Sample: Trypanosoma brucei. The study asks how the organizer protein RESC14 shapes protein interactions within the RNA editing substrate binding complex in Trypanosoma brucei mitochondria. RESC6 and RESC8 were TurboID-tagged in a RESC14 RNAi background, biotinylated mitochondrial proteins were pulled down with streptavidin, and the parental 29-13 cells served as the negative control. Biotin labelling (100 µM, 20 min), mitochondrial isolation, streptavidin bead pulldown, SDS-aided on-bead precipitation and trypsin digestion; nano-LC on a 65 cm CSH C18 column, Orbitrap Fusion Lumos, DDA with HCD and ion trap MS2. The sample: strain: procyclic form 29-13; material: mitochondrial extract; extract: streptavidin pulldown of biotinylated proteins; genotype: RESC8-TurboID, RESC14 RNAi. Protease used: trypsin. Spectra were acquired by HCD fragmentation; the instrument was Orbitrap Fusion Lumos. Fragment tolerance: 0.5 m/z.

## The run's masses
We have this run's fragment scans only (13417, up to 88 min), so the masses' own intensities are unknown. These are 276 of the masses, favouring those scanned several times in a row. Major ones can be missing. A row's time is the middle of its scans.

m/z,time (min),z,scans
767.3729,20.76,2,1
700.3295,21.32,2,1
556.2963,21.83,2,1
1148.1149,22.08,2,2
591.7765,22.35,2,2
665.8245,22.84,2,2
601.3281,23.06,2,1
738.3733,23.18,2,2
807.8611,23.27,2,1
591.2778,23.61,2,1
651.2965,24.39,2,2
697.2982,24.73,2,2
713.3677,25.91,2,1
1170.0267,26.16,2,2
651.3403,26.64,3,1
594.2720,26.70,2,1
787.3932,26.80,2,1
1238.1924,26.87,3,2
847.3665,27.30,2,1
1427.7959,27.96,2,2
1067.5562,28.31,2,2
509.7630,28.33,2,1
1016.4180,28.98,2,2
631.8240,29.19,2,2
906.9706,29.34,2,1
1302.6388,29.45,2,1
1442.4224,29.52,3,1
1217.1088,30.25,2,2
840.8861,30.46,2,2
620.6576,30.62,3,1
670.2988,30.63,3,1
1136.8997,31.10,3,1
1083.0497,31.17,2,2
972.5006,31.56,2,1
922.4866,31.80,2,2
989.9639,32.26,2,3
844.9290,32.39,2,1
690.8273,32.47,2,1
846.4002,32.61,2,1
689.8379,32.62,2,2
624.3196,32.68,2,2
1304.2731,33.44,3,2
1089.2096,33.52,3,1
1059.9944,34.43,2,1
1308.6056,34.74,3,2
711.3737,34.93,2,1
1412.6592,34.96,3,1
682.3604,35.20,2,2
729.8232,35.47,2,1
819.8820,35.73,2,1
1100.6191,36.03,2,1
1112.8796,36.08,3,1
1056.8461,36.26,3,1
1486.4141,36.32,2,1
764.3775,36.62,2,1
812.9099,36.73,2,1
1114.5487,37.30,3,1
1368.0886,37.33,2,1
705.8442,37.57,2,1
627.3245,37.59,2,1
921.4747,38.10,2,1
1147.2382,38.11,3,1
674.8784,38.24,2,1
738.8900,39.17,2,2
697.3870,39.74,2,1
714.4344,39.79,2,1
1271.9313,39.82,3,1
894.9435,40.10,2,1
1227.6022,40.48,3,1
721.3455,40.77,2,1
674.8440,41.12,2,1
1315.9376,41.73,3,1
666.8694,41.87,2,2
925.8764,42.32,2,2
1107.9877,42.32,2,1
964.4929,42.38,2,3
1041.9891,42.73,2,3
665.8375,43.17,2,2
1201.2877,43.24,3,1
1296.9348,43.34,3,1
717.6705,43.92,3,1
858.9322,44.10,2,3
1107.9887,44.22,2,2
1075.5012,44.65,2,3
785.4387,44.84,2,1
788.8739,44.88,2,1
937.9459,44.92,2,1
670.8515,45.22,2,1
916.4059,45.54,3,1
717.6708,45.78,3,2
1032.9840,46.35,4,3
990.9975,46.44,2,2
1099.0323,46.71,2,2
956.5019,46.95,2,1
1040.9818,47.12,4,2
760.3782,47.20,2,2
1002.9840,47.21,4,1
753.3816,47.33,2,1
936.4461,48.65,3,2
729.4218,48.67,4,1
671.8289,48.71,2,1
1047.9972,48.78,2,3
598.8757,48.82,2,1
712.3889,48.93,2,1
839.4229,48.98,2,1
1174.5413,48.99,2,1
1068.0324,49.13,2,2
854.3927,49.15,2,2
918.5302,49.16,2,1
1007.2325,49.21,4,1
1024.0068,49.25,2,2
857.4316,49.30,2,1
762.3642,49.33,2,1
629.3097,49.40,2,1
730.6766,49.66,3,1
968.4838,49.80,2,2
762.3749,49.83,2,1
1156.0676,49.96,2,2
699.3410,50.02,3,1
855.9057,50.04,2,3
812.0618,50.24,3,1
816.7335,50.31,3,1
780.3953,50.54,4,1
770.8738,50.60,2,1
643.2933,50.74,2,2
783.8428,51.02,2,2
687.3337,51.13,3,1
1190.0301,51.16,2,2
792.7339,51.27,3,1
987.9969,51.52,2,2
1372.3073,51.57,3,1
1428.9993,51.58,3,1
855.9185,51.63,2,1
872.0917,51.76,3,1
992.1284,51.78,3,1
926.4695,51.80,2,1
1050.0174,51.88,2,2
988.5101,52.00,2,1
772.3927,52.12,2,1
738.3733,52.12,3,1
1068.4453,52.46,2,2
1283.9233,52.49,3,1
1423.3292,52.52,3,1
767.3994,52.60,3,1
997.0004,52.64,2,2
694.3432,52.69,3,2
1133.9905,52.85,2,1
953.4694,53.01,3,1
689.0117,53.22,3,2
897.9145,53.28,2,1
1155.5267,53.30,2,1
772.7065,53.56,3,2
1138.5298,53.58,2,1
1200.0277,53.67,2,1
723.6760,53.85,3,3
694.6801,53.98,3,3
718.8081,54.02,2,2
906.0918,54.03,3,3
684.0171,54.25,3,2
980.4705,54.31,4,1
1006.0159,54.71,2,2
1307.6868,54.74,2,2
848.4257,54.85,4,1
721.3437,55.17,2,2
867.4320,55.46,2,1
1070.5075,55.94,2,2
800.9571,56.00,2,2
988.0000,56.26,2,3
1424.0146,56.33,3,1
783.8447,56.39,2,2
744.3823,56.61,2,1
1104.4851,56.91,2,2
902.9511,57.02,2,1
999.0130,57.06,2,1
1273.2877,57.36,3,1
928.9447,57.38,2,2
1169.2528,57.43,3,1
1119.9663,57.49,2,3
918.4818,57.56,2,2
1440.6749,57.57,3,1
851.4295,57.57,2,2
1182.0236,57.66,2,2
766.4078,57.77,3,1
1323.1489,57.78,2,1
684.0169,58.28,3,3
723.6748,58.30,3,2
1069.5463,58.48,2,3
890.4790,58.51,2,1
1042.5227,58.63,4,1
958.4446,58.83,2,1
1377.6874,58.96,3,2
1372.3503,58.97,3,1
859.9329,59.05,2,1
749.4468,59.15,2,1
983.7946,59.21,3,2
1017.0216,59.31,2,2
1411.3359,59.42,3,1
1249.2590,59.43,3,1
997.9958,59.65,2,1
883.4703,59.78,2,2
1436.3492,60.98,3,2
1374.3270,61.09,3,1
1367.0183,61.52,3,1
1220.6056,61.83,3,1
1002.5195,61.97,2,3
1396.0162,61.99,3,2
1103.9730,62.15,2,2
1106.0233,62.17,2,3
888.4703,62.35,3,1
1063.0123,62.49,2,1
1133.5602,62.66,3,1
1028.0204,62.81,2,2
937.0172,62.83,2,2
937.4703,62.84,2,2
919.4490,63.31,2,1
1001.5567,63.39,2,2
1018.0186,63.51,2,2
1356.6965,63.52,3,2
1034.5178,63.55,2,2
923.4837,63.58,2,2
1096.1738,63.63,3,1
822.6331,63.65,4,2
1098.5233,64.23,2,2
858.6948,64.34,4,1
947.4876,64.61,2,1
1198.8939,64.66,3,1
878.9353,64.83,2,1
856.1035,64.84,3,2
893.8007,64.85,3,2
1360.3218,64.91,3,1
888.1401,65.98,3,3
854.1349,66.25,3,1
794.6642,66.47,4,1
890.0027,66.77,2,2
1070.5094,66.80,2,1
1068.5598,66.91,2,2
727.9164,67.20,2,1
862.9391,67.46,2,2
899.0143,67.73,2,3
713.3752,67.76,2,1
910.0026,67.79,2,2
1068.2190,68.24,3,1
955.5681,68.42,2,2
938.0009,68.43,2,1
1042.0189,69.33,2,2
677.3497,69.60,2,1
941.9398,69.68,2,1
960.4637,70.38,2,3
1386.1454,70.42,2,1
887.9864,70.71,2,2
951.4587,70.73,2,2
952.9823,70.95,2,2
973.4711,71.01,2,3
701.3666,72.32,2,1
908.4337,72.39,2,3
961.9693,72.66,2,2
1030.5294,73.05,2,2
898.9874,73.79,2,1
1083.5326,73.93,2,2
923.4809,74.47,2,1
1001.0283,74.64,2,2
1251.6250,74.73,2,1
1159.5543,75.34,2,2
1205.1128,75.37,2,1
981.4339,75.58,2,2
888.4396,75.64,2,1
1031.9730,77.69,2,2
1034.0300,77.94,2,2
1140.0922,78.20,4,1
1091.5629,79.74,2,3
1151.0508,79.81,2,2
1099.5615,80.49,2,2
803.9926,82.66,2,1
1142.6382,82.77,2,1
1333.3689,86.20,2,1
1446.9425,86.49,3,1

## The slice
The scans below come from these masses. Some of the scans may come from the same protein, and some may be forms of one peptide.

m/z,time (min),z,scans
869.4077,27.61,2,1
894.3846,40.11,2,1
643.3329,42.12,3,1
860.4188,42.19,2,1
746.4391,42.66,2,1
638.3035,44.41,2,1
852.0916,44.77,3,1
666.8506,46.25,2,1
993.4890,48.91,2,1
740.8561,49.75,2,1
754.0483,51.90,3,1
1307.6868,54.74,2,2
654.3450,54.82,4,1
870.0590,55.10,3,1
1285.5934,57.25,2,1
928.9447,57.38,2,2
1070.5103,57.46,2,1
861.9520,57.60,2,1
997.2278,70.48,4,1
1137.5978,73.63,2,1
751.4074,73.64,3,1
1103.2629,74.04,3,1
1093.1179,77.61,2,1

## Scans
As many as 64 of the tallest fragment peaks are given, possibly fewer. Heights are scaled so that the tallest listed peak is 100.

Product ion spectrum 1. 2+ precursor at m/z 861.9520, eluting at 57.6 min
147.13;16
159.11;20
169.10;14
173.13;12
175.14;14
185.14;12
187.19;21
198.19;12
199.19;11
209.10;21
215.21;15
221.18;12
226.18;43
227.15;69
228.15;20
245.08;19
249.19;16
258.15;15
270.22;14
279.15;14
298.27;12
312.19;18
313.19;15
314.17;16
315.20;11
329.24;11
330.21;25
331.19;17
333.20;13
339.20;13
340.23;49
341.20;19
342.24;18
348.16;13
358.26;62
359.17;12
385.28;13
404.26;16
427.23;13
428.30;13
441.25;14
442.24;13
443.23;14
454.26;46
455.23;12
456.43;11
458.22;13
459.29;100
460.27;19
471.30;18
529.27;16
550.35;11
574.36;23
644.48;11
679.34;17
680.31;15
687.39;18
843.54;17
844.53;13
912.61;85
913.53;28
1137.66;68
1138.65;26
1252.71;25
Top candidate: [+42.0106]-TTLLDPQPQIDPSQK 99%
From: Mitochondrial import inner membrane translocase subunit TIM22 (Tb11.01.4870, Q382K7)
Peak assignments:
| m/z | ion |
|---|---|
| 147.13 | y1 |
| 459.29 | y4 |
| 574.36 | y5 |
| 687.39 | y6 |
| 912.61 | y8 |
| 1137.66 | y10 |
| 1252.71 | y11 |
| 245.08 | b2 |
| 358.26 | b3 |
| 471.30 | b4 |
| 441.25 | y4-18 |
| 227.15 | b2-18 |
| 340.23 | b3-18 |
| 330.21 | a3 |
| 359.17 | b3 13C |
| 460.27 | y4 13C |
| 913.53 | y8 13C |
| 1138.65 | y10 13C |

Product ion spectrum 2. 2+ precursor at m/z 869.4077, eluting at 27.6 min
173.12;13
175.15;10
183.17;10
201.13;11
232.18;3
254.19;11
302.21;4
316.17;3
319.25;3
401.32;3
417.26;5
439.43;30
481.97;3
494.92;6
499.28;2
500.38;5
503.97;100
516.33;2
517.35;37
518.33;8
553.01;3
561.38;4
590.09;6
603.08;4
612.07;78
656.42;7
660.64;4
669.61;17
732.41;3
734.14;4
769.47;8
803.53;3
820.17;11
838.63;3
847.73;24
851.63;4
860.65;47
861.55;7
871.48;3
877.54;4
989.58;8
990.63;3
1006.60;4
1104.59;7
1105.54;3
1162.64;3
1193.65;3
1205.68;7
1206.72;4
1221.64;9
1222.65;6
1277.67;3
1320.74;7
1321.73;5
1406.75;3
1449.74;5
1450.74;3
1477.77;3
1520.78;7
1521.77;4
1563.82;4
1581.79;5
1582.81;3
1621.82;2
Top candidate: VTAEDTDEGFRPTSGR 99%
From: Acetyl-CoA carboxylase, putative (Tb08.10K10.720, Q57YR7)
Peak assignments:
| m/z | ion |
|---|---|
| 175.15 | y1 |
| 232.18 | y2 |
| 319.25 | y3 |
| 517.35 | y5 |
| 877.54 | y8 |
| 439.43 | y8(2+) |
| 1006.60 | y9 |
| 503.97 | y9(2+) |
| 561.38 | y10(2+) |
| 612.07 | y11(2+) |
| 669.61 | y12(2+) |
| 769.47 | y14(2+) |
| 820.17 | y15(2+) |
| 201.13 | b2 |
| 401.32 | b4 |
| 516.33 | b5 |
| 732.41 | b7 |
| 1221.64 | b11 |
| 1563.82 | b15 |
| 302.21 | y3-17 |
| 500.38 | y5-17 |
| 656.42 | y6-17 |
| 803.53 | y7-17 |
| 989.58 | y9-17 |
| 1104.59 | y10-17 |
| 1205.68 | y11-17 |
| 1449.74 | y13-17 |
| 1520.78 | y14-17 |
| 1621.82 | y15-17 |
| 183.17 | b2-18 |
| 254.19 | b3-18 |
| 173.12 | a2 |
| 1193.65 | a11 |
| 860.65 | precursor-18(2+) |
| 518.33 | y5 13C |
| 990.63 | y9-17 13C |
| 1105.54 | y10-17 13C |
| 1206.72 | y11-17 13C |
| 1450.74 | y13-17 13C |
| 1521.77 | y14-17 13C |

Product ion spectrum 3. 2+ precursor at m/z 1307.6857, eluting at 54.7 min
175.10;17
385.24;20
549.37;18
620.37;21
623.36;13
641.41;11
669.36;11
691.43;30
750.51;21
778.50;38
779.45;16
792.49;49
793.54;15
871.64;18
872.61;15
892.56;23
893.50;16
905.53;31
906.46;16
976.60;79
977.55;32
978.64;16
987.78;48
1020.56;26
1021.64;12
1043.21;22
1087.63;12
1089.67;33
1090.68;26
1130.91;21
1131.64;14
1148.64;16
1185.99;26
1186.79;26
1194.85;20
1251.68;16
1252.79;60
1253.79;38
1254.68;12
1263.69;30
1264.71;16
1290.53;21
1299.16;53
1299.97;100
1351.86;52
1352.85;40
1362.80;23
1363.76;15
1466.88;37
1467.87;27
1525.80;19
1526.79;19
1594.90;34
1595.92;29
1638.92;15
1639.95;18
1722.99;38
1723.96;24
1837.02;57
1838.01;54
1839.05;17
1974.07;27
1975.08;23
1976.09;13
Top candidate: ILQSAQHNQQDVYIALTAAC[+57.0215]TLR 99%
From: Acetyl-CoA carboxylase, putative (Tb08.10K10.720, Q57YR7)
Peak assignments:
| m/z | ion |
|---|---|
| 175.10 | y1 |
| 549.37 | y4 |
| 620.37 | y5 |
| 691.43 | y6 |
| 792.49 | y7 |
| 905.53 | y8 |
| 976.60 | y9 |
| 1089.67 | y10 |
| 1252.79 | y11 |
| 1351.86 | y12 |
| 1466.88 | y13 |
| 1594.90 | y14 |
| 1722.99 | y15 |
| 1837.02 | y16 |
| 1974.07 | y17 |
| 987.78 | y17(2+) |
| 1130.91 | y20(2+) |
| 1194.85 | y21(2+) |
| 641.41 | b6 |
| 778.50 | b7 |
| 892.56 | b8 |
| 1020.56 | b9 |
| 1148.64 | b10 |
| 1263.69 | b11 |
| 1362.80 | b12 |
| 1525.80 | b13 |
| 1638.92 | b14 |
| 623.36 | b6-18 |
| 1131.64 | b10-17 |
| 750.51 | a7 |
| 1299.16 | precursor-18(2+) |
| 779.45 | b7 13C |
| 793.54 | y7 13C |
| 893.50 | b8 13C |
| 906.46 | y8 13C |
| 977.55 | y9 13C |
| 1021.64 | b9 13C |
| 1090.68 | y10 13C |
| 1253.79 | y11 13C |
| 1264.71 | b11 13C |
| 1352.85 | y12 13C |
| 1363.76 | b12 13C |
| 1467.87 | y13 13C |
| 1526.79 | b13 13C |
| 1595.92 | y14 13C |
| 1639.95 | b14 13C |
| 1723.96 | y15 13C |
| 1838.01 | y16 13C |
| 1975.08 | y17 13C |

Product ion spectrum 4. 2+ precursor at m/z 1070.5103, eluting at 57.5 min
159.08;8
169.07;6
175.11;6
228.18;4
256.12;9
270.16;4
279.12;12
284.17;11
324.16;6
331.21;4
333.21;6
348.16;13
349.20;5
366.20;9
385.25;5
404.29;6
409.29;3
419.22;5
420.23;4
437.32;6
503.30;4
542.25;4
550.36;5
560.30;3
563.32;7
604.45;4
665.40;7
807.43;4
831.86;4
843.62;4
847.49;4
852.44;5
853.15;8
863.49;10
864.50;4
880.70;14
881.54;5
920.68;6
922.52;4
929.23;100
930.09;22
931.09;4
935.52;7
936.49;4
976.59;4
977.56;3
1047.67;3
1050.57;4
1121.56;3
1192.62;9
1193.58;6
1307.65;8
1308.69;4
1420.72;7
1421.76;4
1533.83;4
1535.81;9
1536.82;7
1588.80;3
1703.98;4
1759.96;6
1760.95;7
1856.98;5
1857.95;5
Top candidate: PWPPELLDAADKEDQMER 99%
From: Acetyl-CoA carboxylase, putative (Tb08.10K10.720, Q57YR7)
Peak assignments:
| m/z | ion |
|---|---|
| 175.11 | y1 |
| 563.32 | y4 |
| 807.43 | y6 |
| 935.52 | y7 |
| 1050.57 | y8 |
| 1121.56 | y9 |
| 1192.62 | y10 |
| 1307.65 | y11 |
| 1420.72 | y12 |
| 1533.83 | y13 |
| 1759.96 | y15 |
| 880.70 | y15(2+) |
| 1856.98 | y16 |
| 929.23 | y16(2+) |
| 284.17 | b2 |
| 256.12 | a2 |
| 159.08 | immonium W |
| 936.49 | y7 13C |
| 1193.58 | y10 13C |
| 1308.69 | y11 13C |
| 1421.76 | y12 13C |
| 1760.95 | y15 13C |
| 1857.95 | y16 13C |

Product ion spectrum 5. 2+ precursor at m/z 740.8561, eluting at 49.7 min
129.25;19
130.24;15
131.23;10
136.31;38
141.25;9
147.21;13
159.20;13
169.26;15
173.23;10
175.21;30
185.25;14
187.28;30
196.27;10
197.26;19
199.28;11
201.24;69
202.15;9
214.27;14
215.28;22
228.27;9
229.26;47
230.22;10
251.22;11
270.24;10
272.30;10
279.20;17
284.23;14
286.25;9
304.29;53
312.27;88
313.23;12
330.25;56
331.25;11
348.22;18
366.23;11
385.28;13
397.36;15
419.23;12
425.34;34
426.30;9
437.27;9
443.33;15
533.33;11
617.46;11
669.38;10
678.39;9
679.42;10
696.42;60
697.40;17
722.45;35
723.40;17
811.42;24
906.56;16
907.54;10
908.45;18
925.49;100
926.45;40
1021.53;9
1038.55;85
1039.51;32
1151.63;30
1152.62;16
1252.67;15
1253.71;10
Top candidate: DLTLINDYNDER 99%
From: NADH dehydrogenase (Tb10.6k15.0960, Q38A31)
Peak assignments:
| m/z | ion |
|---|---|
| 175.21 | y1 |
| 304.29 | y2 |
| 419.23 | y3 |
| 533.33 | y4 |
| 696.42 | y5 |
| 811.42 | y6 |
| 925.49 | y7 |
| 1038.55 | y8 |
| 1151.63 | y9 |
| 1252.67 | y10 |
| 229.26 | b2 |
| 330.25 | b3 |
| 443.33 | b4 |
| 286.25 | y2-18 |
| 678.39 | y5-18 |
| 908.45 | y7-17 |
| 1021.53 | y8-17 |
| 312.27 | b3-18 |
| 425.34 | b4-18 |
| 201.24 | a2 |
| 136.31 | immonium Y |
| 426.30 | b4-18 13C |
| 697.40 | y5 13C |
| 926.45 | y7 13C |
| 1039.51 | y8 13C |
| 1152.62 | y9 13C |
| 1253.71 | y10 13C |

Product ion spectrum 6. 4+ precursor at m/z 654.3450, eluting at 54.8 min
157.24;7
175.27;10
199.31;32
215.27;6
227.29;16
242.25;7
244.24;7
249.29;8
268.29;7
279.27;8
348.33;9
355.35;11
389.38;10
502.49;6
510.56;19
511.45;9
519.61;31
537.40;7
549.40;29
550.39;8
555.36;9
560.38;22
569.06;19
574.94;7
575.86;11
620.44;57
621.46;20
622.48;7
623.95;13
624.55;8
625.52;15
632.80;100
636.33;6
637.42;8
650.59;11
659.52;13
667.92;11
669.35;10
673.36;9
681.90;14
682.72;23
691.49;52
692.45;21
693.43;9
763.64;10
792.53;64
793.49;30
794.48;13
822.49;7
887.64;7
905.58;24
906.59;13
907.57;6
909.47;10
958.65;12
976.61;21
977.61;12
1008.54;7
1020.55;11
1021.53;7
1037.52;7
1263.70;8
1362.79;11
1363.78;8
The same neutral mass as scan 3, at another charge and at about the same time. Recurring here: that scan's b12, y1, y4, y5, y6, y7, y8 and y9.
Top candidate: ILQSAQHNQQDVYIALTAAC[+57.0215]TLR 99%
From: Acetyl-CoA carboxylase, putative (Tb08.10K10.720, Q57YR7)
Peak assignments:
| m/z | ion |
|---|---|
| 175.27 | y1 |
| 389.38 | y3 |
| 549.40 | y4 |
| 620.44 | y5 |
| 691.49 | y6 |
| 792.53 | y7 |
| 905.58 | y8 |
| 976.61 | y9 |
| 227.29 | b2 |
| 355.35 | b3 |
| 1020.55 | b9 |
| 574.94 | b10(2+) |
| 1263.70 | b11 |
| 632.80 | b11(2+) |
| 1362.79 | b12 |
| 681.90 | b12(2+) |
| 763.64 | b13(2+) |
| 157.24 | y1-18 |
| 887.64 | y8-18 |
| 958.65 | y9-18 |
| 199.31 | a2 |
| 550.39 | y4 13C |
| 621.46 | y5 13C |
| 692.45 | y6 13C |
| 793.49 | y7 13C |
| 906.59 | y8 13C |
| 977.61 | y9 13C |
| 1021.53 | b9 13C |
| 1363.78 | b12 13C |

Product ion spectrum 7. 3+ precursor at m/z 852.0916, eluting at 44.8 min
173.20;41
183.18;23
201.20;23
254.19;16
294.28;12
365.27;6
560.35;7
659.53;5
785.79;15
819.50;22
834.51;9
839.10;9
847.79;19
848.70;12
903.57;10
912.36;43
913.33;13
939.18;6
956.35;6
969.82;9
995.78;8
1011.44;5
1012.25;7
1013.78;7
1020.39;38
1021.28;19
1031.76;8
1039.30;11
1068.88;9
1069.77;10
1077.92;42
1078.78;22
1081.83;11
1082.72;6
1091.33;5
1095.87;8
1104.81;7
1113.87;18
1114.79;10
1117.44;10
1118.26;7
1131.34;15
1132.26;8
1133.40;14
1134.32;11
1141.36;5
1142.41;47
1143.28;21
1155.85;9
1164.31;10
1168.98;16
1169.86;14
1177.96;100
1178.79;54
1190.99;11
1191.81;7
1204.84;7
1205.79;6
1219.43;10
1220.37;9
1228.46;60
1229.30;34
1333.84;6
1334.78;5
Against scan 2, this peptide measures about 816.45 Da heavier. Recurring here: that scan's b2. Moved by the same mass, divided by the ion's charge: scan 2's y5 to 1333.84 (y12 here), y8(2+) to 847.79 (y15(2+) here), y9(2+) to 912.36 (y16(2+) here), y10(2+) to 969.82 (y17(2+) here), y11(2+) to 1020.39 (y18(2+) here).
Top candidate: VTAEDTDEGFRPTSGRVEEIAFK 99%
From: Acetyl-CoA carboxylase, putative (Tb08.10K10.720, Q57YR7)
Peak assignments:
| m/z | ion |
|---|---|
| 294.28 | y2 |
| 365.27 | y3 |
| 1333.84 | y12 |
| 847.79 | y15(2+) |
| 912.36 | y16(2+) |
| 969.82 | y17(2+) |
| 1020.39 | y18(2+) |
| 1077.92 | y19(2+) |
| 1142.41 | y20(2+) |
| 1177.96 | y21(2+) |
| 1228.46 | y22(2+) |
| 201.20 | b2 |
| 1039.30 | b19(2+) |
| 1095.87 | b20(2+) |
| 1131.34 | b21(2+) |
| 1204.84 | b22(2+) |
| 254.19 | b3-18 |
| 173.20 | a2 |
| 183.18 | b2-18 or y3(2+) |
| 1334.78 | y12 13C |

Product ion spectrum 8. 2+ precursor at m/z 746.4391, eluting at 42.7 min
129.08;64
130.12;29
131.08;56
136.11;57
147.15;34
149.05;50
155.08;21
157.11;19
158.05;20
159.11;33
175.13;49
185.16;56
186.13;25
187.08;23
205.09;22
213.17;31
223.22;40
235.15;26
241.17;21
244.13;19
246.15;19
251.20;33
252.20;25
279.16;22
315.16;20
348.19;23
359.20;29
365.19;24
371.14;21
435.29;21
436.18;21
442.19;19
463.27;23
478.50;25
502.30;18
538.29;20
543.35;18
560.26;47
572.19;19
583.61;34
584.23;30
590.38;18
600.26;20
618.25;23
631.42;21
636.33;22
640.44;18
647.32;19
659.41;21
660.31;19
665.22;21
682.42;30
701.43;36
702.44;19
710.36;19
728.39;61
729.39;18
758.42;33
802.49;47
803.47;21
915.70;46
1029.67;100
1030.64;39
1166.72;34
Top candidate: VILHNLTGTALPSR 99%
From: ABC transporter, putative (Tb10.6k15.2900, Q38AJ4)
Peak assignments:
| m/z | ion |
|---|---|
| 175.13 | y1 |
| 359.20 | y3 |
| 543.35 | y5 |
| 701.43 | y7 |
| 802.49 | y8 |
| 915.70 | y9 |
| 1029.67 | y10 |
| 1166.72 | y11 |
| 640.44 | y12(2+) |
| 213.17 | b2 |
| 463.27 | b4 |
| 659.41 | b13(2+) |
| 157.11 | y1-18 |
| 158.05 | y1-17 |
| 244.13 | y2-18 |
| 560.26 | b5-17 |
| 185.16 | a2 |
| 435.29 | a4 |
| 702.44 | y7 13C |
| 803.47 | y8 13C |
| 1030.64 | y10 13C |

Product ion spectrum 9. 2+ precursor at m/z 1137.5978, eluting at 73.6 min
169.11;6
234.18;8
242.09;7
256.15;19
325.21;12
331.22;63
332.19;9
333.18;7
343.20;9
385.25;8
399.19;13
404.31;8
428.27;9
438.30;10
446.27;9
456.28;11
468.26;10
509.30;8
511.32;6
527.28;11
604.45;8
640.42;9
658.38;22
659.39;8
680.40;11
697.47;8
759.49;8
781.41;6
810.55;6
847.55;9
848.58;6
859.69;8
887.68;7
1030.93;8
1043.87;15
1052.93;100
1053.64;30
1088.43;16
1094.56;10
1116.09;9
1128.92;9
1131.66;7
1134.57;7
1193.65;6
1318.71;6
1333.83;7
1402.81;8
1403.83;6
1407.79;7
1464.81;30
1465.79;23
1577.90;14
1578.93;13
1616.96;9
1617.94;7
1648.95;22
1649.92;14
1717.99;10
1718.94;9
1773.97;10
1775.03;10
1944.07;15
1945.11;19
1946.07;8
Top candidate: VAPGSTIALGTLVAEITPDDPSK and a sodium ion in place of a proton (+21.982 Da), position not fixed by the fragments 90%
From: Acetyl-CoA carboxylase, putative (Tb08.10K10.720, Q57YR7)
Peak assignments:
| m/z | ion |
|---|---|
| 234.18 | y2 |
| 331.22 | y3 |
| 446.27 | y4 |
| 658.38 | y6 |
| 759.49 | y7 |
| 1094.56 | y10 |
| 1193.65 | y11 |
| 1407.79 | y13 |
| 1464.81 | y14 |
| 1577.90 | y15 |
| 1648.95 | y16 |
| 1052.93 | y21(2+) |
| 1088.43 | y22(2+) |
| 325.21 | b4 |
| 697.47 | b8 |
| 810.55 | b9 |
| 1402.81 | b15 |
| 1616.96 | b17 |
| 1944.07 | b20 |
| 428.27 | y4-18 |
| 640.42 | y6-18 |
| 680.40 | b8-17 |
| 1128.92 | precursor-18(2+) |
| 659.39 | y6 13C |
| 1403.83 | b15 13C |
| 1465.79 | y14 13C |
| 1578.93 | y15 13C |
| 1617.94 | b17 13C |
| 1649.92 | y16 13C |
| 1945.11 | b20 13C |

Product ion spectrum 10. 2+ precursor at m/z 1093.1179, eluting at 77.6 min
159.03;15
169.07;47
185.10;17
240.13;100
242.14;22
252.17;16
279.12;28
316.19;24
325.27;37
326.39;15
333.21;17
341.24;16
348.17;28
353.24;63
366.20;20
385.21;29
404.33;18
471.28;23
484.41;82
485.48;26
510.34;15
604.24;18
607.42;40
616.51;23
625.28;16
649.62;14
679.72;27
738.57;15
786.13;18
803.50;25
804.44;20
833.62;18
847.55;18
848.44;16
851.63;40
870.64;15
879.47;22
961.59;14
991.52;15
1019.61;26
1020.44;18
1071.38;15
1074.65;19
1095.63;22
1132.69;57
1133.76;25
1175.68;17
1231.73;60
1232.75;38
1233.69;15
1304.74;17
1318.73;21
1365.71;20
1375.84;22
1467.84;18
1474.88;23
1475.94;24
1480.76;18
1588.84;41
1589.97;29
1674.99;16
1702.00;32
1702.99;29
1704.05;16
Top candidate: IQVEHPVSELVSGVNLPAALL 99%
From: Acetyl-CoA carboxylase, putative (Tb08.10K10.720, Q57YR7)
Peak assignments:
| m/z | ion |
|---|---|
| 316.19 | y3 |
| 484.41 | y5 |
| 242.14 | b2 |
| 341.24 | b3 |
| 607.42 | b5 |
| 803.50 | b7 |
| 1019.61 | b9 |
| 1132.69 | b10 |
| 1231.73 | b11 |
| 616.51 | b11(2+) |
| 1318.73 | b12 |
| 1375.84 | b13 |
| 1474.88 | b14 |
| 1588.84 | b15 |
| 1702.00 | b16 |
| 851.63 | b16(2+) |
| 991.52 | a9 |
| 485.48 | y5 13C |
| 1020.44 | b9 13C |
| 1133.76 | b10 13C |
| 1232.75 | b11 13C |
| 1475.94 | b14 13C |
| 1589.97 | b15 13C |
| 1702.99 | b16 13C |

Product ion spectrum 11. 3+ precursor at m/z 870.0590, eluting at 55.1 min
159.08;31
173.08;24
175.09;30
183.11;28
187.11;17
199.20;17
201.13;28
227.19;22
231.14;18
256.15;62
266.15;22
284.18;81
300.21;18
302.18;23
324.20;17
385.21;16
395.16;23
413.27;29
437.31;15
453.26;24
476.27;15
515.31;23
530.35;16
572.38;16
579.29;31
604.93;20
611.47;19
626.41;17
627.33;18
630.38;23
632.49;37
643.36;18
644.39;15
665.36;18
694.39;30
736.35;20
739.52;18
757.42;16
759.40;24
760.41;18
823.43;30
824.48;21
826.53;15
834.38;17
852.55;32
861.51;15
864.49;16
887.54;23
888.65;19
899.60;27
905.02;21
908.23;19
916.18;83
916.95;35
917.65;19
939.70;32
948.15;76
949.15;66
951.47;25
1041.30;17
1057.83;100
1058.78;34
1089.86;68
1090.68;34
Top candidate: EATEPWPPELLDAADKEDQM[+15.9949]ER plus a sodium ion in place of a proton (+21.982 Da), site not determined 90%
From: Acetyl-CoA carboxylase, putative (Tb08.10K10.720, Q57YR7)
Peak assignments:
| m/z | ion |
|---|---|
| 175.09 | y1 |
| 579.29 | y4 |
| 694.39 | y5 |
| 823.43 | y6 |
| 951.47 | y7 |
| 476.27 | y7(2+) |
| 604.93 | y10(2+) |
| 899.60 | y15(2+) |
| 948.15 | y16(2+) |
| 632.49 | y16(3+) |
| 1041.30 | y17(2+) |
| 1089.86 | y18(2+) |
| 201.13 | b2 |
| 302.18 | b3 |
| 643.36 | b11(2+) |
| 736.35 | b13(2+) |
| 183.11 | b2-18 |
| 284.18 | b3-18 |
| 413.27 | b4-18 |
| 173.08 | a2 |
| 159.08 | immonium W |

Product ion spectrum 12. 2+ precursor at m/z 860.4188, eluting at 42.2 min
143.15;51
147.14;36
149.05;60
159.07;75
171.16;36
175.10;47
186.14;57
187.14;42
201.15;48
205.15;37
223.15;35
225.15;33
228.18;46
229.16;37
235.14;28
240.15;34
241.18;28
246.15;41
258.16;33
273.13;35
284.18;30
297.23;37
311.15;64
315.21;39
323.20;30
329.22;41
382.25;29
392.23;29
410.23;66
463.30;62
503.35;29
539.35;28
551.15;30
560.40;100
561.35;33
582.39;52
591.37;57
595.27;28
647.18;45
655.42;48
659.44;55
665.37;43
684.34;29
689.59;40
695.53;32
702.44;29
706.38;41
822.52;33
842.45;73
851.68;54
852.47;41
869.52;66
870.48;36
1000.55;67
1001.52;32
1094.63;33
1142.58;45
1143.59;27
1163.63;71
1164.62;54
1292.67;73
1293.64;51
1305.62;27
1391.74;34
Top candidate: GLGTVEYMYDKSTQK 99%
From: Acetyl-CoA carboxylase, putative (Tb08.10K10.720, Q57YR7)
Peak assignments:
| m/z | ion |
|---|---|
| 147.14 | y1 |
| 463.30 | y4 |
| 591.37 | y5 |
| 706.38 | y6 |
| 869.52 | y7 |
| 1000.55 | y8 |
| 1163.63 | y9 |
| 582.39 | y9(2+) |
| 1292.67 | y10 |
| 1391.74 | y11 |
| 171.16 | b2 |
| 228.18 | b3 |
| 329.22 | b4 |
| 539.35 | b6-18 |
| 702.44 | b7-18 |
| 143.15 | a2 |
| 851.68 | precursor-18(2+) |
| 870.48 | y7 13C |
| 1001.52 | y8 13C |
| 1164.62 | y9 13C |
| 1293.64 | y10 13C |

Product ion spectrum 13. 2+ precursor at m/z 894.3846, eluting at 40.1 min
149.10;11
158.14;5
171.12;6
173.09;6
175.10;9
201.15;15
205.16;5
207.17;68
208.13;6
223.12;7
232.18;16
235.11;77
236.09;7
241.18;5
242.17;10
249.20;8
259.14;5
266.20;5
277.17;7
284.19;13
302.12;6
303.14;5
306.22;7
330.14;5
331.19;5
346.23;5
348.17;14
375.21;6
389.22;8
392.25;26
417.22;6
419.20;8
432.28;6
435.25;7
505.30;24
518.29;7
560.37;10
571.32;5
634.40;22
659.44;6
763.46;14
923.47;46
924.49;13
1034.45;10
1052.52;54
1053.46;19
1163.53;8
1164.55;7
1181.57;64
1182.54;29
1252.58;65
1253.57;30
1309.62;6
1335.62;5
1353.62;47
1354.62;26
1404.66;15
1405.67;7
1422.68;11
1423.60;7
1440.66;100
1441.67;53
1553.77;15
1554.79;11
Top candidate: AYISTAEEC[+57.0215]EELC[+57.0215]GR 99%
From: Acetyl-CoA carboxylase, putative (Tb08.10K10.720, Q57YR7)
Peak assignments:
| m/z | ion |
|---|---|
| 175.10 | y1 |
| 232.18 | y2 |
| 392.25 | y3 |
| 505.30 | y4 |
| 634.40 | y5 |
| 763.46 | y6 |
| 923.47 | y7 |
| 1052.52 | y8 |
| 1181.57 | y9 |
| 1252.58 | y10 |
| 1353.62 | y11 |
| 1440.66 | y12 |
| 1553.77 | y13 |
| 235.11 | b2 |
| 348.17 | b3 |
| 435.25 | b4 |
| 158.14 | y1-17 |
| 375.21 | y3-17 |
| 1034.45 | y8-18 |
| 1163.53 | y9-18 |
| 1335.62 | y11-18 |
| 1422.68 | y12-18 |
| 330.14 | b3-18 |
| 417.22 | b4-18 |
| 207.17 | a2 |
| 924.49 | y7 13C |
| 1053.46 | y8 13C |
| 1182.54 | y9 13C |
| 1253.57 | y10 13C |
| 1354.62 | y11 13C |
| 1441.67 | y12 13C |
| 1554.79 | y13 13C |

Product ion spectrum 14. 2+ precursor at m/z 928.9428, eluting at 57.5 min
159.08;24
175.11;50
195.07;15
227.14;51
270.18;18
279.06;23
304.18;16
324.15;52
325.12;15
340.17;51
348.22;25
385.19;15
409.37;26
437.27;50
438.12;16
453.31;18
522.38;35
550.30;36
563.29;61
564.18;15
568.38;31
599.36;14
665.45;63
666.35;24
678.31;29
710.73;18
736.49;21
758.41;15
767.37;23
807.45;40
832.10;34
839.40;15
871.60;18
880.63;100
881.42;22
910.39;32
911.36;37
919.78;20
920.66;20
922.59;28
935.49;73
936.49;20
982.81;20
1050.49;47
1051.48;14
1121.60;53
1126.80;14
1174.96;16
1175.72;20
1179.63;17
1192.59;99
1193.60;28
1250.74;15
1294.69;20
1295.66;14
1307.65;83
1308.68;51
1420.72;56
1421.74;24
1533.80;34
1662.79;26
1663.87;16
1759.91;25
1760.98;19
Against scan 4, the neutral mass is about 283.13 Da lighter. The peaks in common include that scan's y8, y9, y10, y11, y12, y13, y15 and y15(2+).
Top candidate: PPELLDAADKEDQMER 99%
From: Acetyl-CoA carboxylase, putative (Tb08.10K10.720, Q57YR7)
Peak assignments:
| m/z | ion |
|---|---|
| 175.11 | y1 |
| 304.18 | y2 |
| 563.29 | y4 |
| 678.31 | y5 |
| 935.49 | y7 |
| 1050.49 | y8 |
| 1121.60 | y9 |
| 1192.59 | y10 |
| 1307.65 | y11 |
| 1420.72 | y12 |
| 1533.80 | y13 |
| 767.37 | y13(2+) |
| 1662.79 | y14 |
| 832.10 | y14(2+) |
| 1759.91 | y15 |
| 880.63 | y15(2+) |
| 195.07 | b2 |
| 324.15 | b3 |
| 437.27 | b4 |
| 550.30 | b5 |
| 665.45 | b6 |
| 736.49 | b7 |
| 922.59 | b9 |
| 1179.63 | b11 |
| 1294.69 | b12 |
| 758.41 | y13-18(2+) |
| 871.60 | y15-18(2+) |
| 409.37 | a4 |
| 522.38 | a5 |
| 807.45 | b8 or y6 |
| 919.78 | precursor-18(2+) |
| 438.12 | b4 13C |
| 564.18 | y4 13C |
| 666.35 | b6 13C |
| 936.49 | y7 13C |
| 1051.48 | y8 13C |
| 1193.60 | y10 13C |
| 1295.66 | b12 13C |
| 1308.68 | y11 13C |
| 1421.74 | y12 13C |
| 1663.87 | y14 13C |
| 1760.98 | y15 13C |

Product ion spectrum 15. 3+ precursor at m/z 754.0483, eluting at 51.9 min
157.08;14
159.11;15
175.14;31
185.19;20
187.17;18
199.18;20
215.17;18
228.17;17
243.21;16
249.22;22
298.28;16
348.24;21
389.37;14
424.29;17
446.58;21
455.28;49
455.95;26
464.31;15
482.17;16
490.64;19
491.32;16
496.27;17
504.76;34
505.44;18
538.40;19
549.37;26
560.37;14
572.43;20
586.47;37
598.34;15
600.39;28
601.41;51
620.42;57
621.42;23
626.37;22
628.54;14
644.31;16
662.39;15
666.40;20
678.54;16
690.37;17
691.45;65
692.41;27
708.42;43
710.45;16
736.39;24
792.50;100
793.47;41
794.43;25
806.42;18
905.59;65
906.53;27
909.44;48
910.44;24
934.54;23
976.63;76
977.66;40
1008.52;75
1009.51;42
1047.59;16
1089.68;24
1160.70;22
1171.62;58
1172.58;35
Relative to scan 6, this peptide measures about 354.23 Da lighter. The peaks in common include scan 6's y1, y3, y4, y5, y6, y7, y8 and y9. Moved by the same mass, divided by the ion's charge: scan 6's b9 to 666.40 (b6 here), b11 to 909.44 (b8 here), b11(2+) to 455.28 (b8(2+) here), b12 to 1008.52 (b9 here), b12(2+) to 504.76 (b9(2+) here).
Top candidate: SAQHNQQDVYIALTAAC[+57.0215]TLR 99%
From: Acetyl-CoA carboxylase, putative (Tb08.10K10.720, Q57YR7)
Peak assignments:
| m/z | ion |
|---|---|
| 175.14 | y1 |
| 389.37 | y3 |
| 549.37 | y4 |
| 620.42 | y5 |
| 691.45 | y6 |
| 792.50 | y7 |
| 905.59 | y8 |
| 976.63 | y9 |
| 1089.68 | y10 |
| 159.11 | b2 |
| 424.29 | b4 |
| 538.40 | b5 |
| 666.40 | b6 |
| 909.44 | b8 |
| 455.28 | b8(2+) |
| 1008.52 | b9 |
| 504.76 | b9(2+) |
| 1171.62 | b10 |
| 586.47 | b10(2+) |
| 678.54 | b12(2+) |
| 621.42 | y5 13C |
| 692.41 | y6 13C |
| 793.47 | y7 13C |
| 906.53 | y8 13C |
| 910.44 | b8 13C |
| 977.66 | y9 13C |
| 1009.51 | b9 13C |
| 1172.58 | b10 13C |

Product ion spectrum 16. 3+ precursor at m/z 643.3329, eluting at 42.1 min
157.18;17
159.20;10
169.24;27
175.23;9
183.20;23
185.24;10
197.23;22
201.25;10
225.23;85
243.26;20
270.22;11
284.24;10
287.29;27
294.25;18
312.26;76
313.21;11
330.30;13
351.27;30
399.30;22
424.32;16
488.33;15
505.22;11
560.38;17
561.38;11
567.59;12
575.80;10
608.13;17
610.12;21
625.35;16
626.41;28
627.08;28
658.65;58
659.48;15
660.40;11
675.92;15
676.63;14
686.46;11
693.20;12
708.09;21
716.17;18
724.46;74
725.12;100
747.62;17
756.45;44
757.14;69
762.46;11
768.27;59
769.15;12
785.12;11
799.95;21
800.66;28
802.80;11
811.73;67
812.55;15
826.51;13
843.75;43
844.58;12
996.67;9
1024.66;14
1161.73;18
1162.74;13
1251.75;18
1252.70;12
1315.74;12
Top candidate: [+42.0106]-SLSSPVTTMRPQLHGM[+15.9949]K 99%
From: Acetyl-CoA carboxylase, putative (Tb08.10K10.720, Q57YR7)
Peak assignments:
| m/z | ion |
|---|---|
| 294.25 | y2 |
| 351.27 | y3 |
| 488.33 | y4 |
| 826.51 | y7 |
| 608.13 | y10(2+) |
| 1315.74 | y11 |
| 658.65 | y11(2+) |
| 708.09 | y12(2+) |
| 756.45 | y13(2+) |
| 799.95 | y14(2+) |
| 843.75 | y15(2+) |
| 243.26 | b2 |
| 330.30 | b3 |
| 225.23 | b2-18 |
| 312.26 | b3-18 |
| 399.30 | b8-18(2+) or b4-18 |

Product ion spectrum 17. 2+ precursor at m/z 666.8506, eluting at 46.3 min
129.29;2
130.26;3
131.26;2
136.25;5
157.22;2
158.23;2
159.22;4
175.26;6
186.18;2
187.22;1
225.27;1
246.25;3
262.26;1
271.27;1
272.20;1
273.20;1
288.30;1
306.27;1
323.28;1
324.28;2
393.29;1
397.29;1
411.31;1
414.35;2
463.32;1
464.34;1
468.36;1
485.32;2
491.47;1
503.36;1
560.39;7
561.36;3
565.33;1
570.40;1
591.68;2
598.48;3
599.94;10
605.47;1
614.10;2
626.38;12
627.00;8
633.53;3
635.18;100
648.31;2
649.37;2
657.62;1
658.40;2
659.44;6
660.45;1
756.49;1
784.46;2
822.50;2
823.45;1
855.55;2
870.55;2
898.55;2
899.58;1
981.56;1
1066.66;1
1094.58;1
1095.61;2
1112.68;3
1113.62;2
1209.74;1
Top candidate: RGAEALWNM[+15.9949]LR 90%
From: Acetyl-CoA carboxylase, putative (Tb08.10K10.720, Q57YR7)
Peak assignments:
| m/z | ion |
|---|---|
| 175.26 | y1 |
| 560.39 | y9(2+) |
| 598.48 | b6 |
| 784.46 | b7 |
| 898.55 | b8 |
| 157.22 | y1-18 |
| 158.23 | y1-17 |
| 870.55 | a8 |
| 159.22 | immonium W |
| 899.58 | b8 13C |

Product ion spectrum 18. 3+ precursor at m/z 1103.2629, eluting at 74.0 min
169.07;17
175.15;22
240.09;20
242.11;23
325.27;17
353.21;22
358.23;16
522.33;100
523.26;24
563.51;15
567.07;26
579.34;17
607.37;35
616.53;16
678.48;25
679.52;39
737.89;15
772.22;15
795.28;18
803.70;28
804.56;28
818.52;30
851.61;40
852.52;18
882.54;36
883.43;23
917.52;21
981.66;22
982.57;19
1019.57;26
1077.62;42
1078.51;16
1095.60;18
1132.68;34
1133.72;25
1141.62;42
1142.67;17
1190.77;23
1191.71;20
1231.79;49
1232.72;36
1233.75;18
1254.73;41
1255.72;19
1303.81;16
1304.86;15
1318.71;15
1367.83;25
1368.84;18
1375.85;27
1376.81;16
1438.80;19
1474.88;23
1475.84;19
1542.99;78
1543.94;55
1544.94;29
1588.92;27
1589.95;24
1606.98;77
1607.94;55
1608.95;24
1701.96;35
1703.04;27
Compared with scan 10, the neutral mass is about 1122.55 Da heavier. Recurring here: scan 10's b11, b11(2+), b12, b13, b14, b15, b16 and b16(2+). Shifted by that mass: scan 10's y3 to 1438.80 (y13 here), y5 to 1606.98 (y15 here).
Top candidate: IQVEHPVSELVSGVNLPAALLC[+57.0215]VGM[+15.9949]GVPLHR 99%
From: Acetyl-CoA carboxylase, putative (Tb08.10K10.720, Q57YR7)
Peak assignments:
| m/z | ion |
|---|---|
| 175.15 | y1 |
| 522.33 | y4 |
| 678.48 | y6 |
| 882.54 | y8 |
| 981.66 | y9 |
| 1141.62 | y10 |
| 1254.73 | y11 |
| 1367.83 | y12 |
| 1438.80 | y13 |
| 1606.98 | y15 |
| 917.52 | y17(2+) |
| 242.11 | b2 |
| 607.37 | b5 |
| 1019.57 | b9 |
| 1132.68 | b10 |
| 567.07 | b10(2+) |
| 1231.79 | b11 |
| 616.53 | b11(2+) |
| 1318.71 | b12 |
| 1375.85 | b13 |
| 1474.88 | b14 |
| 737.89 | b14(2+) |
| 1588.92 | b15 |
| 795.28 | b15(2+) |
| 1701.96 | b16 |
| 851.61 | b16(2+) |
| 523.26 | y4 13C |
| 883.43 | y8 13C |
| 1133.72 | b10 13C |
| 1142.67 | y10 13C |
| 1232.72 | b11 13C |
| 1255.72 | y11 13C |
| 1368.84 | y12 13C |
| 1376.81 | b13 13C |
| 1475.84 | b14 13C |
| 1589.95 | b15 13C |
| 1607.94 | y15 13C |
| 1703.04 | b16 13C |

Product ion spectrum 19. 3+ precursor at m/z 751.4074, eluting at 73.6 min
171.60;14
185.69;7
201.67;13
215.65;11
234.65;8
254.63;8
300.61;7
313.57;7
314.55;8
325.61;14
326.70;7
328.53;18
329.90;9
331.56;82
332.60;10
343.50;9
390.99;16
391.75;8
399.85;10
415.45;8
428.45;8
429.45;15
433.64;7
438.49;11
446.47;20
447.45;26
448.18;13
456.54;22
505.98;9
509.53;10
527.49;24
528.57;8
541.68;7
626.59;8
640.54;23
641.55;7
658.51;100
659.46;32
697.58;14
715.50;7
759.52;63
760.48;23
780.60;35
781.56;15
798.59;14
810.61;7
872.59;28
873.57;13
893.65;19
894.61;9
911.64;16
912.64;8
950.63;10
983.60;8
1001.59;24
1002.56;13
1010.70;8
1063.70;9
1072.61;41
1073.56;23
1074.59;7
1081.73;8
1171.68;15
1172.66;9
Against scan 9, the neutral mass is about 21.98 Da lighter. Shared peaks include that scan's b8, b9, y3, y4, y6 and y7. Shifted by that mass: that scan's y10 to 1072.61, y11 to 1171.68.
Top candidate: VAPGSTIALGTLVAEITPDDPSK 99%
From: Acetyl-CoA carboxylase, putative (Tb08.10K10.720, Q57YR7)
Peak assignments:
| m/z | ion |
|---|---|
| 331.56 | y3 |
| 446.47 | y4 |
| 658.51 | y6 |
| 329.90 | y6(2+) |
| 759.52 | y7 |
| 872.59 | y8 |
| 1001.59 | y9 |
| 1072.61 | y10 |
| 1171.68 | y11 |
| 697.58 | b8 |
| 810.61 | b9 |
| 1081.73 | b12 |
| 541.68 | b12(2+) |
| 428.45 | y4-18 |
| 429.45 | y4-17 |
| 640.54 | y6-18 |
| 983.60 | y9-18 |
| 626.59 | b7 or b14(2+) |
| 641.55 | y6-18 13C |
| 659.46 | y6 13C |
| 760.48 | y7 13C |
| 873.57 | y8 13C |
| 1002.56 | y9 13C |
| 1073.56 | y10 13C |
| 1172.66 | y11 13C |

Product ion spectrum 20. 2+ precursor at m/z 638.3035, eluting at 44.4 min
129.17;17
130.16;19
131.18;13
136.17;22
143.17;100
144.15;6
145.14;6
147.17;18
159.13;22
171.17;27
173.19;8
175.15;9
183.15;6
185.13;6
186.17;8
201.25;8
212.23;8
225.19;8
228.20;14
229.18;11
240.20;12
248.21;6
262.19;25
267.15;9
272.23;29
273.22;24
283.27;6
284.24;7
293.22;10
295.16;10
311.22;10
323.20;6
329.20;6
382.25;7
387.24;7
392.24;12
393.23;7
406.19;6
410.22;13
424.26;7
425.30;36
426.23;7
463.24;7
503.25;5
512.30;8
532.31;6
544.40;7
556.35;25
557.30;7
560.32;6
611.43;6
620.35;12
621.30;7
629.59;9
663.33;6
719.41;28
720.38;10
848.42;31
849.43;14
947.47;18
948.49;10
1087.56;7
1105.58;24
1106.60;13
Relative to scan 12, the neutral mass is about 444.23 Da lighter. Shared peaks include scan 12's b2, b3, b4 and y1. Shifted by that mass: that scan's y6 to 262.19 (y2 here), y7 to 425.30 (y3 here), y8 to 556.35 (y4 here), y9 to 719.41 (y5 here), y10 to 848.42 (y6 here).
Top candidate: GLGTVEYMYDK 99%
From: Acetyl-CoA carboxylase, putative (Tb08.10K10.720, Q57YR7)
Peak assignments:
| m/z | ion |
|---|---|
| 147.17 | y1 |
| 262.19 | y2 |
| 425.30 | y3 |
| 556.35 | y4 |
| 719.41 | y5 |
| 848.42 | y6 |
| 947.47 | y7 |
| 1105.58 | y9 |
| 171.17 | b2 |
| 228.20 | b3 |
| 329.20 | b4 |
| 129.17 | y1-18 |
| 130.16 | y1-17 |
| 1087.56 | y9-18 |
| 311.22 | b4-18 |
| 410.22 | b5-18 |
| 143.17 | a2 |
| 629.59 | precursor-18(2+) |
| 136.17 | immonium Y |
| 426.23 | y3 13C |
| 849.43 | y6 13C |
| 948.49 | y7 13C |
| 1106.60 | y9 13C |

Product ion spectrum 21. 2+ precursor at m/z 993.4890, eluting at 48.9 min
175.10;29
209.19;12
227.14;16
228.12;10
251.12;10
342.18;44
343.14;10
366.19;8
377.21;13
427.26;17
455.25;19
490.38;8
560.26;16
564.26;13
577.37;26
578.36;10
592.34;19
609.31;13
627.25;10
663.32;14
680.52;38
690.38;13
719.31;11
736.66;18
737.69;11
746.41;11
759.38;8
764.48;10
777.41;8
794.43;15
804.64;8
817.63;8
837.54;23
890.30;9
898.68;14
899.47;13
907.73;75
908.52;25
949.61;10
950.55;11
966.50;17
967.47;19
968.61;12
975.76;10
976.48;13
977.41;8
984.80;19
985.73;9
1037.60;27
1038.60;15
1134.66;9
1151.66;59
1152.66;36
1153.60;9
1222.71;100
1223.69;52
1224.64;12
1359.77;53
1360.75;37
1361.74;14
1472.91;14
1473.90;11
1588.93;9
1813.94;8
Top candidate: ATPEDLHANAEFISLSDR 99%
From: Acetyl-CoA carboxylase, putative (Tb08.10K10.720, Q57YR7)
Peak assignments:
| m/z | ion |
|---|---|
| 175.10 | y1 |
| 377.21 | y3 |
| 490.38 | y4 |
| 577.37 | y5 |
| 690.38 | y6 |
| 837.54 | y7 |
| 966.50 | y8 |
| 1037.60 | y9 |
| 1151.66 | y10 |
| 1222.71 | y11 |
| 1359.77 | y12 |
| 680.52 | y12(2+) |
| 1472.91 | y13 |
| 794.43 | y14(2+) |
| 1813.94 | y16 |
| 907.73 | y16(2+) |
| 627.25 | b6 |
| 764.48 | b7 |
| 560.26 | y5-17 |
| 1134.66 | y10-17 |
| 898.68 | y16-18(2+) |
| 609.31 | b6-18 |
| 746.41 | b7-18 |
| 817.63 | b8-18 |
| 984.80 | precursor-18(2+) |
| 578.36 | y5 13C |
| 1038.60 | y9 13C |
| 1152.66 | y10 13C |
| 1223.69 | y11 13C |
| 1360.75 | y12 13C |
| 1473.90 | y13 13C |

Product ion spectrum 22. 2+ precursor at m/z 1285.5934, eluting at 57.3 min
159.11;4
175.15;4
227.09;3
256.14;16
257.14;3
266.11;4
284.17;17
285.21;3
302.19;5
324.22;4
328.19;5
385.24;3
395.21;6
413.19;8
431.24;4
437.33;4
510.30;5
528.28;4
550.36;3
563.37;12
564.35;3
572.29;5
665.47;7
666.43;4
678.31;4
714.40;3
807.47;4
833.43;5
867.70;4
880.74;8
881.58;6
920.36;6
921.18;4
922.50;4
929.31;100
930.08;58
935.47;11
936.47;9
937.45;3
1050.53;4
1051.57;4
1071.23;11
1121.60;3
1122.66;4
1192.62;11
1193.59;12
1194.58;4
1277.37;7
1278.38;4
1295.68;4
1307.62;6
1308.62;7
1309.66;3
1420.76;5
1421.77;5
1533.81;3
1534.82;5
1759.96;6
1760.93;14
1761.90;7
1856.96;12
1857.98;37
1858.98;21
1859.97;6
Relative to scan 4, the neutral mass is about 430.17 Da heavier. Shared peaks include that scan's y9, y10, y11, y12, y13, y15, y16 and y16(2+). Shifted by that mass: that scan's b2 to 714.40 (b6 here).
Top candidate: EATEPWPPELLDAADKEDQMER 99%
From: Acetyl-CoA carboxylase, putative (Tb08.10K10.720, Q57YR7)
Peak assignments:
| m/z | ion |
|---|---|
| 175.15 | y1 |
| 563.37 | y4 |
| 678.31 | y5 |
| 807.47 | y6 |
| 935.47 | y7 |
| 1050.53 | y8 |
| 1121.60 | y9 |
| 1192.62 | y10 |
| 1307.62 | y11 |
| 1420.76 | y12 |
| 1533.81 | y13 |
| 1759.96 | y15 |
| 1856.96 | y16 |
| 929.31 | y16(2+) |
| 302.19 | b3 |
| 431.24 | b4 |
| 528.28 | b5 |
| 714.40 | b6 |
| 284.17 | b3-18 |
| 413.19 | b4-18 |
| 510.30 | b5-18 |
| 1122.66 | a10 |
| 1421.77 | a13 |
| 159.11 | immonium W |
| 564.35 | y4 13C |

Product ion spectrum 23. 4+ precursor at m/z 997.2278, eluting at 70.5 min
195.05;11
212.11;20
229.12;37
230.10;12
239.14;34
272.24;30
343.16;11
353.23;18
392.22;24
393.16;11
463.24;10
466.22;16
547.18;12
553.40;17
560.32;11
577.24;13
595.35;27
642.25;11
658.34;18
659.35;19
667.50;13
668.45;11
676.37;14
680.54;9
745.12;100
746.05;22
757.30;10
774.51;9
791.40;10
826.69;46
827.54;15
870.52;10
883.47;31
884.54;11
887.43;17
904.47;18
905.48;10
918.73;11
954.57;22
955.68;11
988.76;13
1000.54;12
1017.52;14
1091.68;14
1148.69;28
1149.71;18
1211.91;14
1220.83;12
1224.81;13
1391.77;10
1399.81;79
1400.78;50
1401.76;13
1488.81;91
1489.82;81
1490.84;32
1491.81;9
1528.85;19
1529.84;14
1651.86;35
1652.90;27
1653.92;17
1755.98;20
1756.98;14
Top candidate: NNYANVDIIMQTAVQNSC[+57.0215]NAIYPGWGHASENPALPR 99%
From: Acetyl-CoA carboxylase, putative (Tb08.10K10.720, Q57YR7)
Peak assignments:
| m/z | ion |
|---|---|
| 272.24 | y2 |
| 553.40 | y5 |
| 667.50 | y6 |
| 883.47 | y8 |
| 954.57 | y9 |
| 1091.68 | y10 |
| 1148.69 | y11 |
| 1391.77 | y13 |
| 1488.81 | y14 |
| 745.12 | y14(2+) |
| 1651.86 | y15 |
| 826.69 | y15(2+) |
| 918.73 | y17(2+) |
| 870.52 | y24(3+) |
| 229.12 | b2 |
| 392.22 | b3 |
| 463.24 | b4 |
| 577.24 | b5 |
| 676.37 | b6 |
| 791.40 | b7 |
| 904.47 | b8 |
| 1017.52 | b9 |
| 212.11 | b2-17 |
| 560.32 | b5-17 |
| 658.34 | b6-18 |
| 659.35 | b6-17 |
| 887.43 | b8-17 |
| 1000.54 | b9-17 |
| 884.54 | y8 13C |
| 905.48 | b8 13C |
| 955.68 | y9 13C |
| 1149.71 | y11 13C |
| 1489.82 | y14 13C |
| 1652.90 | y15 13C |

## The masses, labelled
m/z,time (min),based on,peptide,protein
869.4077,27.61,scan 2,VTAEDTDEGFRPTSGR,Tb08.10K10.720
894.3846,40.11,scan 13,AYISTAEEC[+57.0215]EELC[+57.0215]GR,Tb08.10K10.720
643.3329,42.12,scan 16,[+42.0106]-SLSSPVTTMRPQLHGM[+15.9949]K,Tb08.10K10.720
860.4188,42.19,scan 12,GLGTVEYMYDKSTQK,Tb08.10K10.720
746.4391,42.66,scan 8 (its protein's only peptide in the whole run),VILHNLTGTALPSR,"ABC transporter, putative (Q38AJ4) (rests on one peptide)"
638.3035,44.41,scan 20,GLGTVEYMYDK,Tb08.10K10.720
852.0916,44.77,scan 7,VTAEDTDEGFRPTSGRVEEIAFK,Tb08.10K10.720
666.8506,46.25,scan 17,RGAEALWNM[+15.9949]LR,Tb08.10K10.720
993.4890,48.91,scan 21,ATPEDLHANAEFISLSDR,Tb08.10K10.720
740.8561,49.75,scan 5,DLTLINDYNDER,NADH dehydrogenase (Q38A31)
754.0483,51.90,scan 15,SAQHNQQDVYIALTAAC[+57.0215]TLR,Tb08.10K10.720
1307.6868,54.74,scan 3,ILQSAQHNQQDVYIALTAAC[+57.0215]TLR,Tb08.10K10.720
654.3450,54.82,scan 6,ILQSAQHNQQDVYIALTAAC[+57.0215]TLR,Tb08.10K10.720
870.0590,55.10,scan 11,"EATEPWPPELLDAADKEDQM[+15.9949]ER and a sodium ion in place of a proton (+21.982 Da), position not fixed by the fragments",Tb08.10K10.720
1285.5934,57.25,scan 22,EATEPWPPELLDAADKEDQMER,Tb08.10K10.720
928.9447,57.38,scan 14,PPELLDAADKEDQMER,Tb08.10K10.720
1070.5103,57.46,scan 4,PWPPELLDAADKEDQMER,Tb08.10K10.720
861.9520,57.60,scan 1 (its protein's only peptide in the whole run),[+42.0106]-TTLLDPQPQIDPSQK,Mitochondrial import inner membrane translocase subunit TIM22 (Q382K7) (rests on one peptide)
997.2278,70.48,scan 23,NNYANVDIIMQTAVQNSC[+57.0215]NAIYPGWGHASENPALPR,Tb08.10K10.720
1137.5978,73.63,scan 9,VAPGSTIALGTLVAEITPDDPSK with a sodium ion in place of a proton (+21.982 Da) (unlocalised),Tb08.10K10.720
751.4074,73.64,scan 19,VAPGSTIALGTLVAEITPDDPSK,Tb08.10K10.720
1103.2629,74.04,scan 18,IQVEHPVSELVSGVNLPAALLC[+57.0215]VGM[+15.9949]GVPLHR,Tb08.10K10.720
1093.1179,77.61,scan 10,IQVEHPVSELVSGVNLPAALL,Tb08.10K10.720

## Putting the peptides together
- Scans 2, 3, 4, 6, 7, 9, 10, 11, 12, 13, 14, 15, 16, 17, 18, 19, 20, 21, 22 and 23: 17 peptides of Acetyl-CoA carboxylase, putative (Tb08.10K10.720, Q57YR7). These scans cover residues 2-18, 69-86, 97-132, 196-210, 326-340, 350-380, 417-439, 528-550, 714-736, 742-763 and 772-782 of its 2181 residues.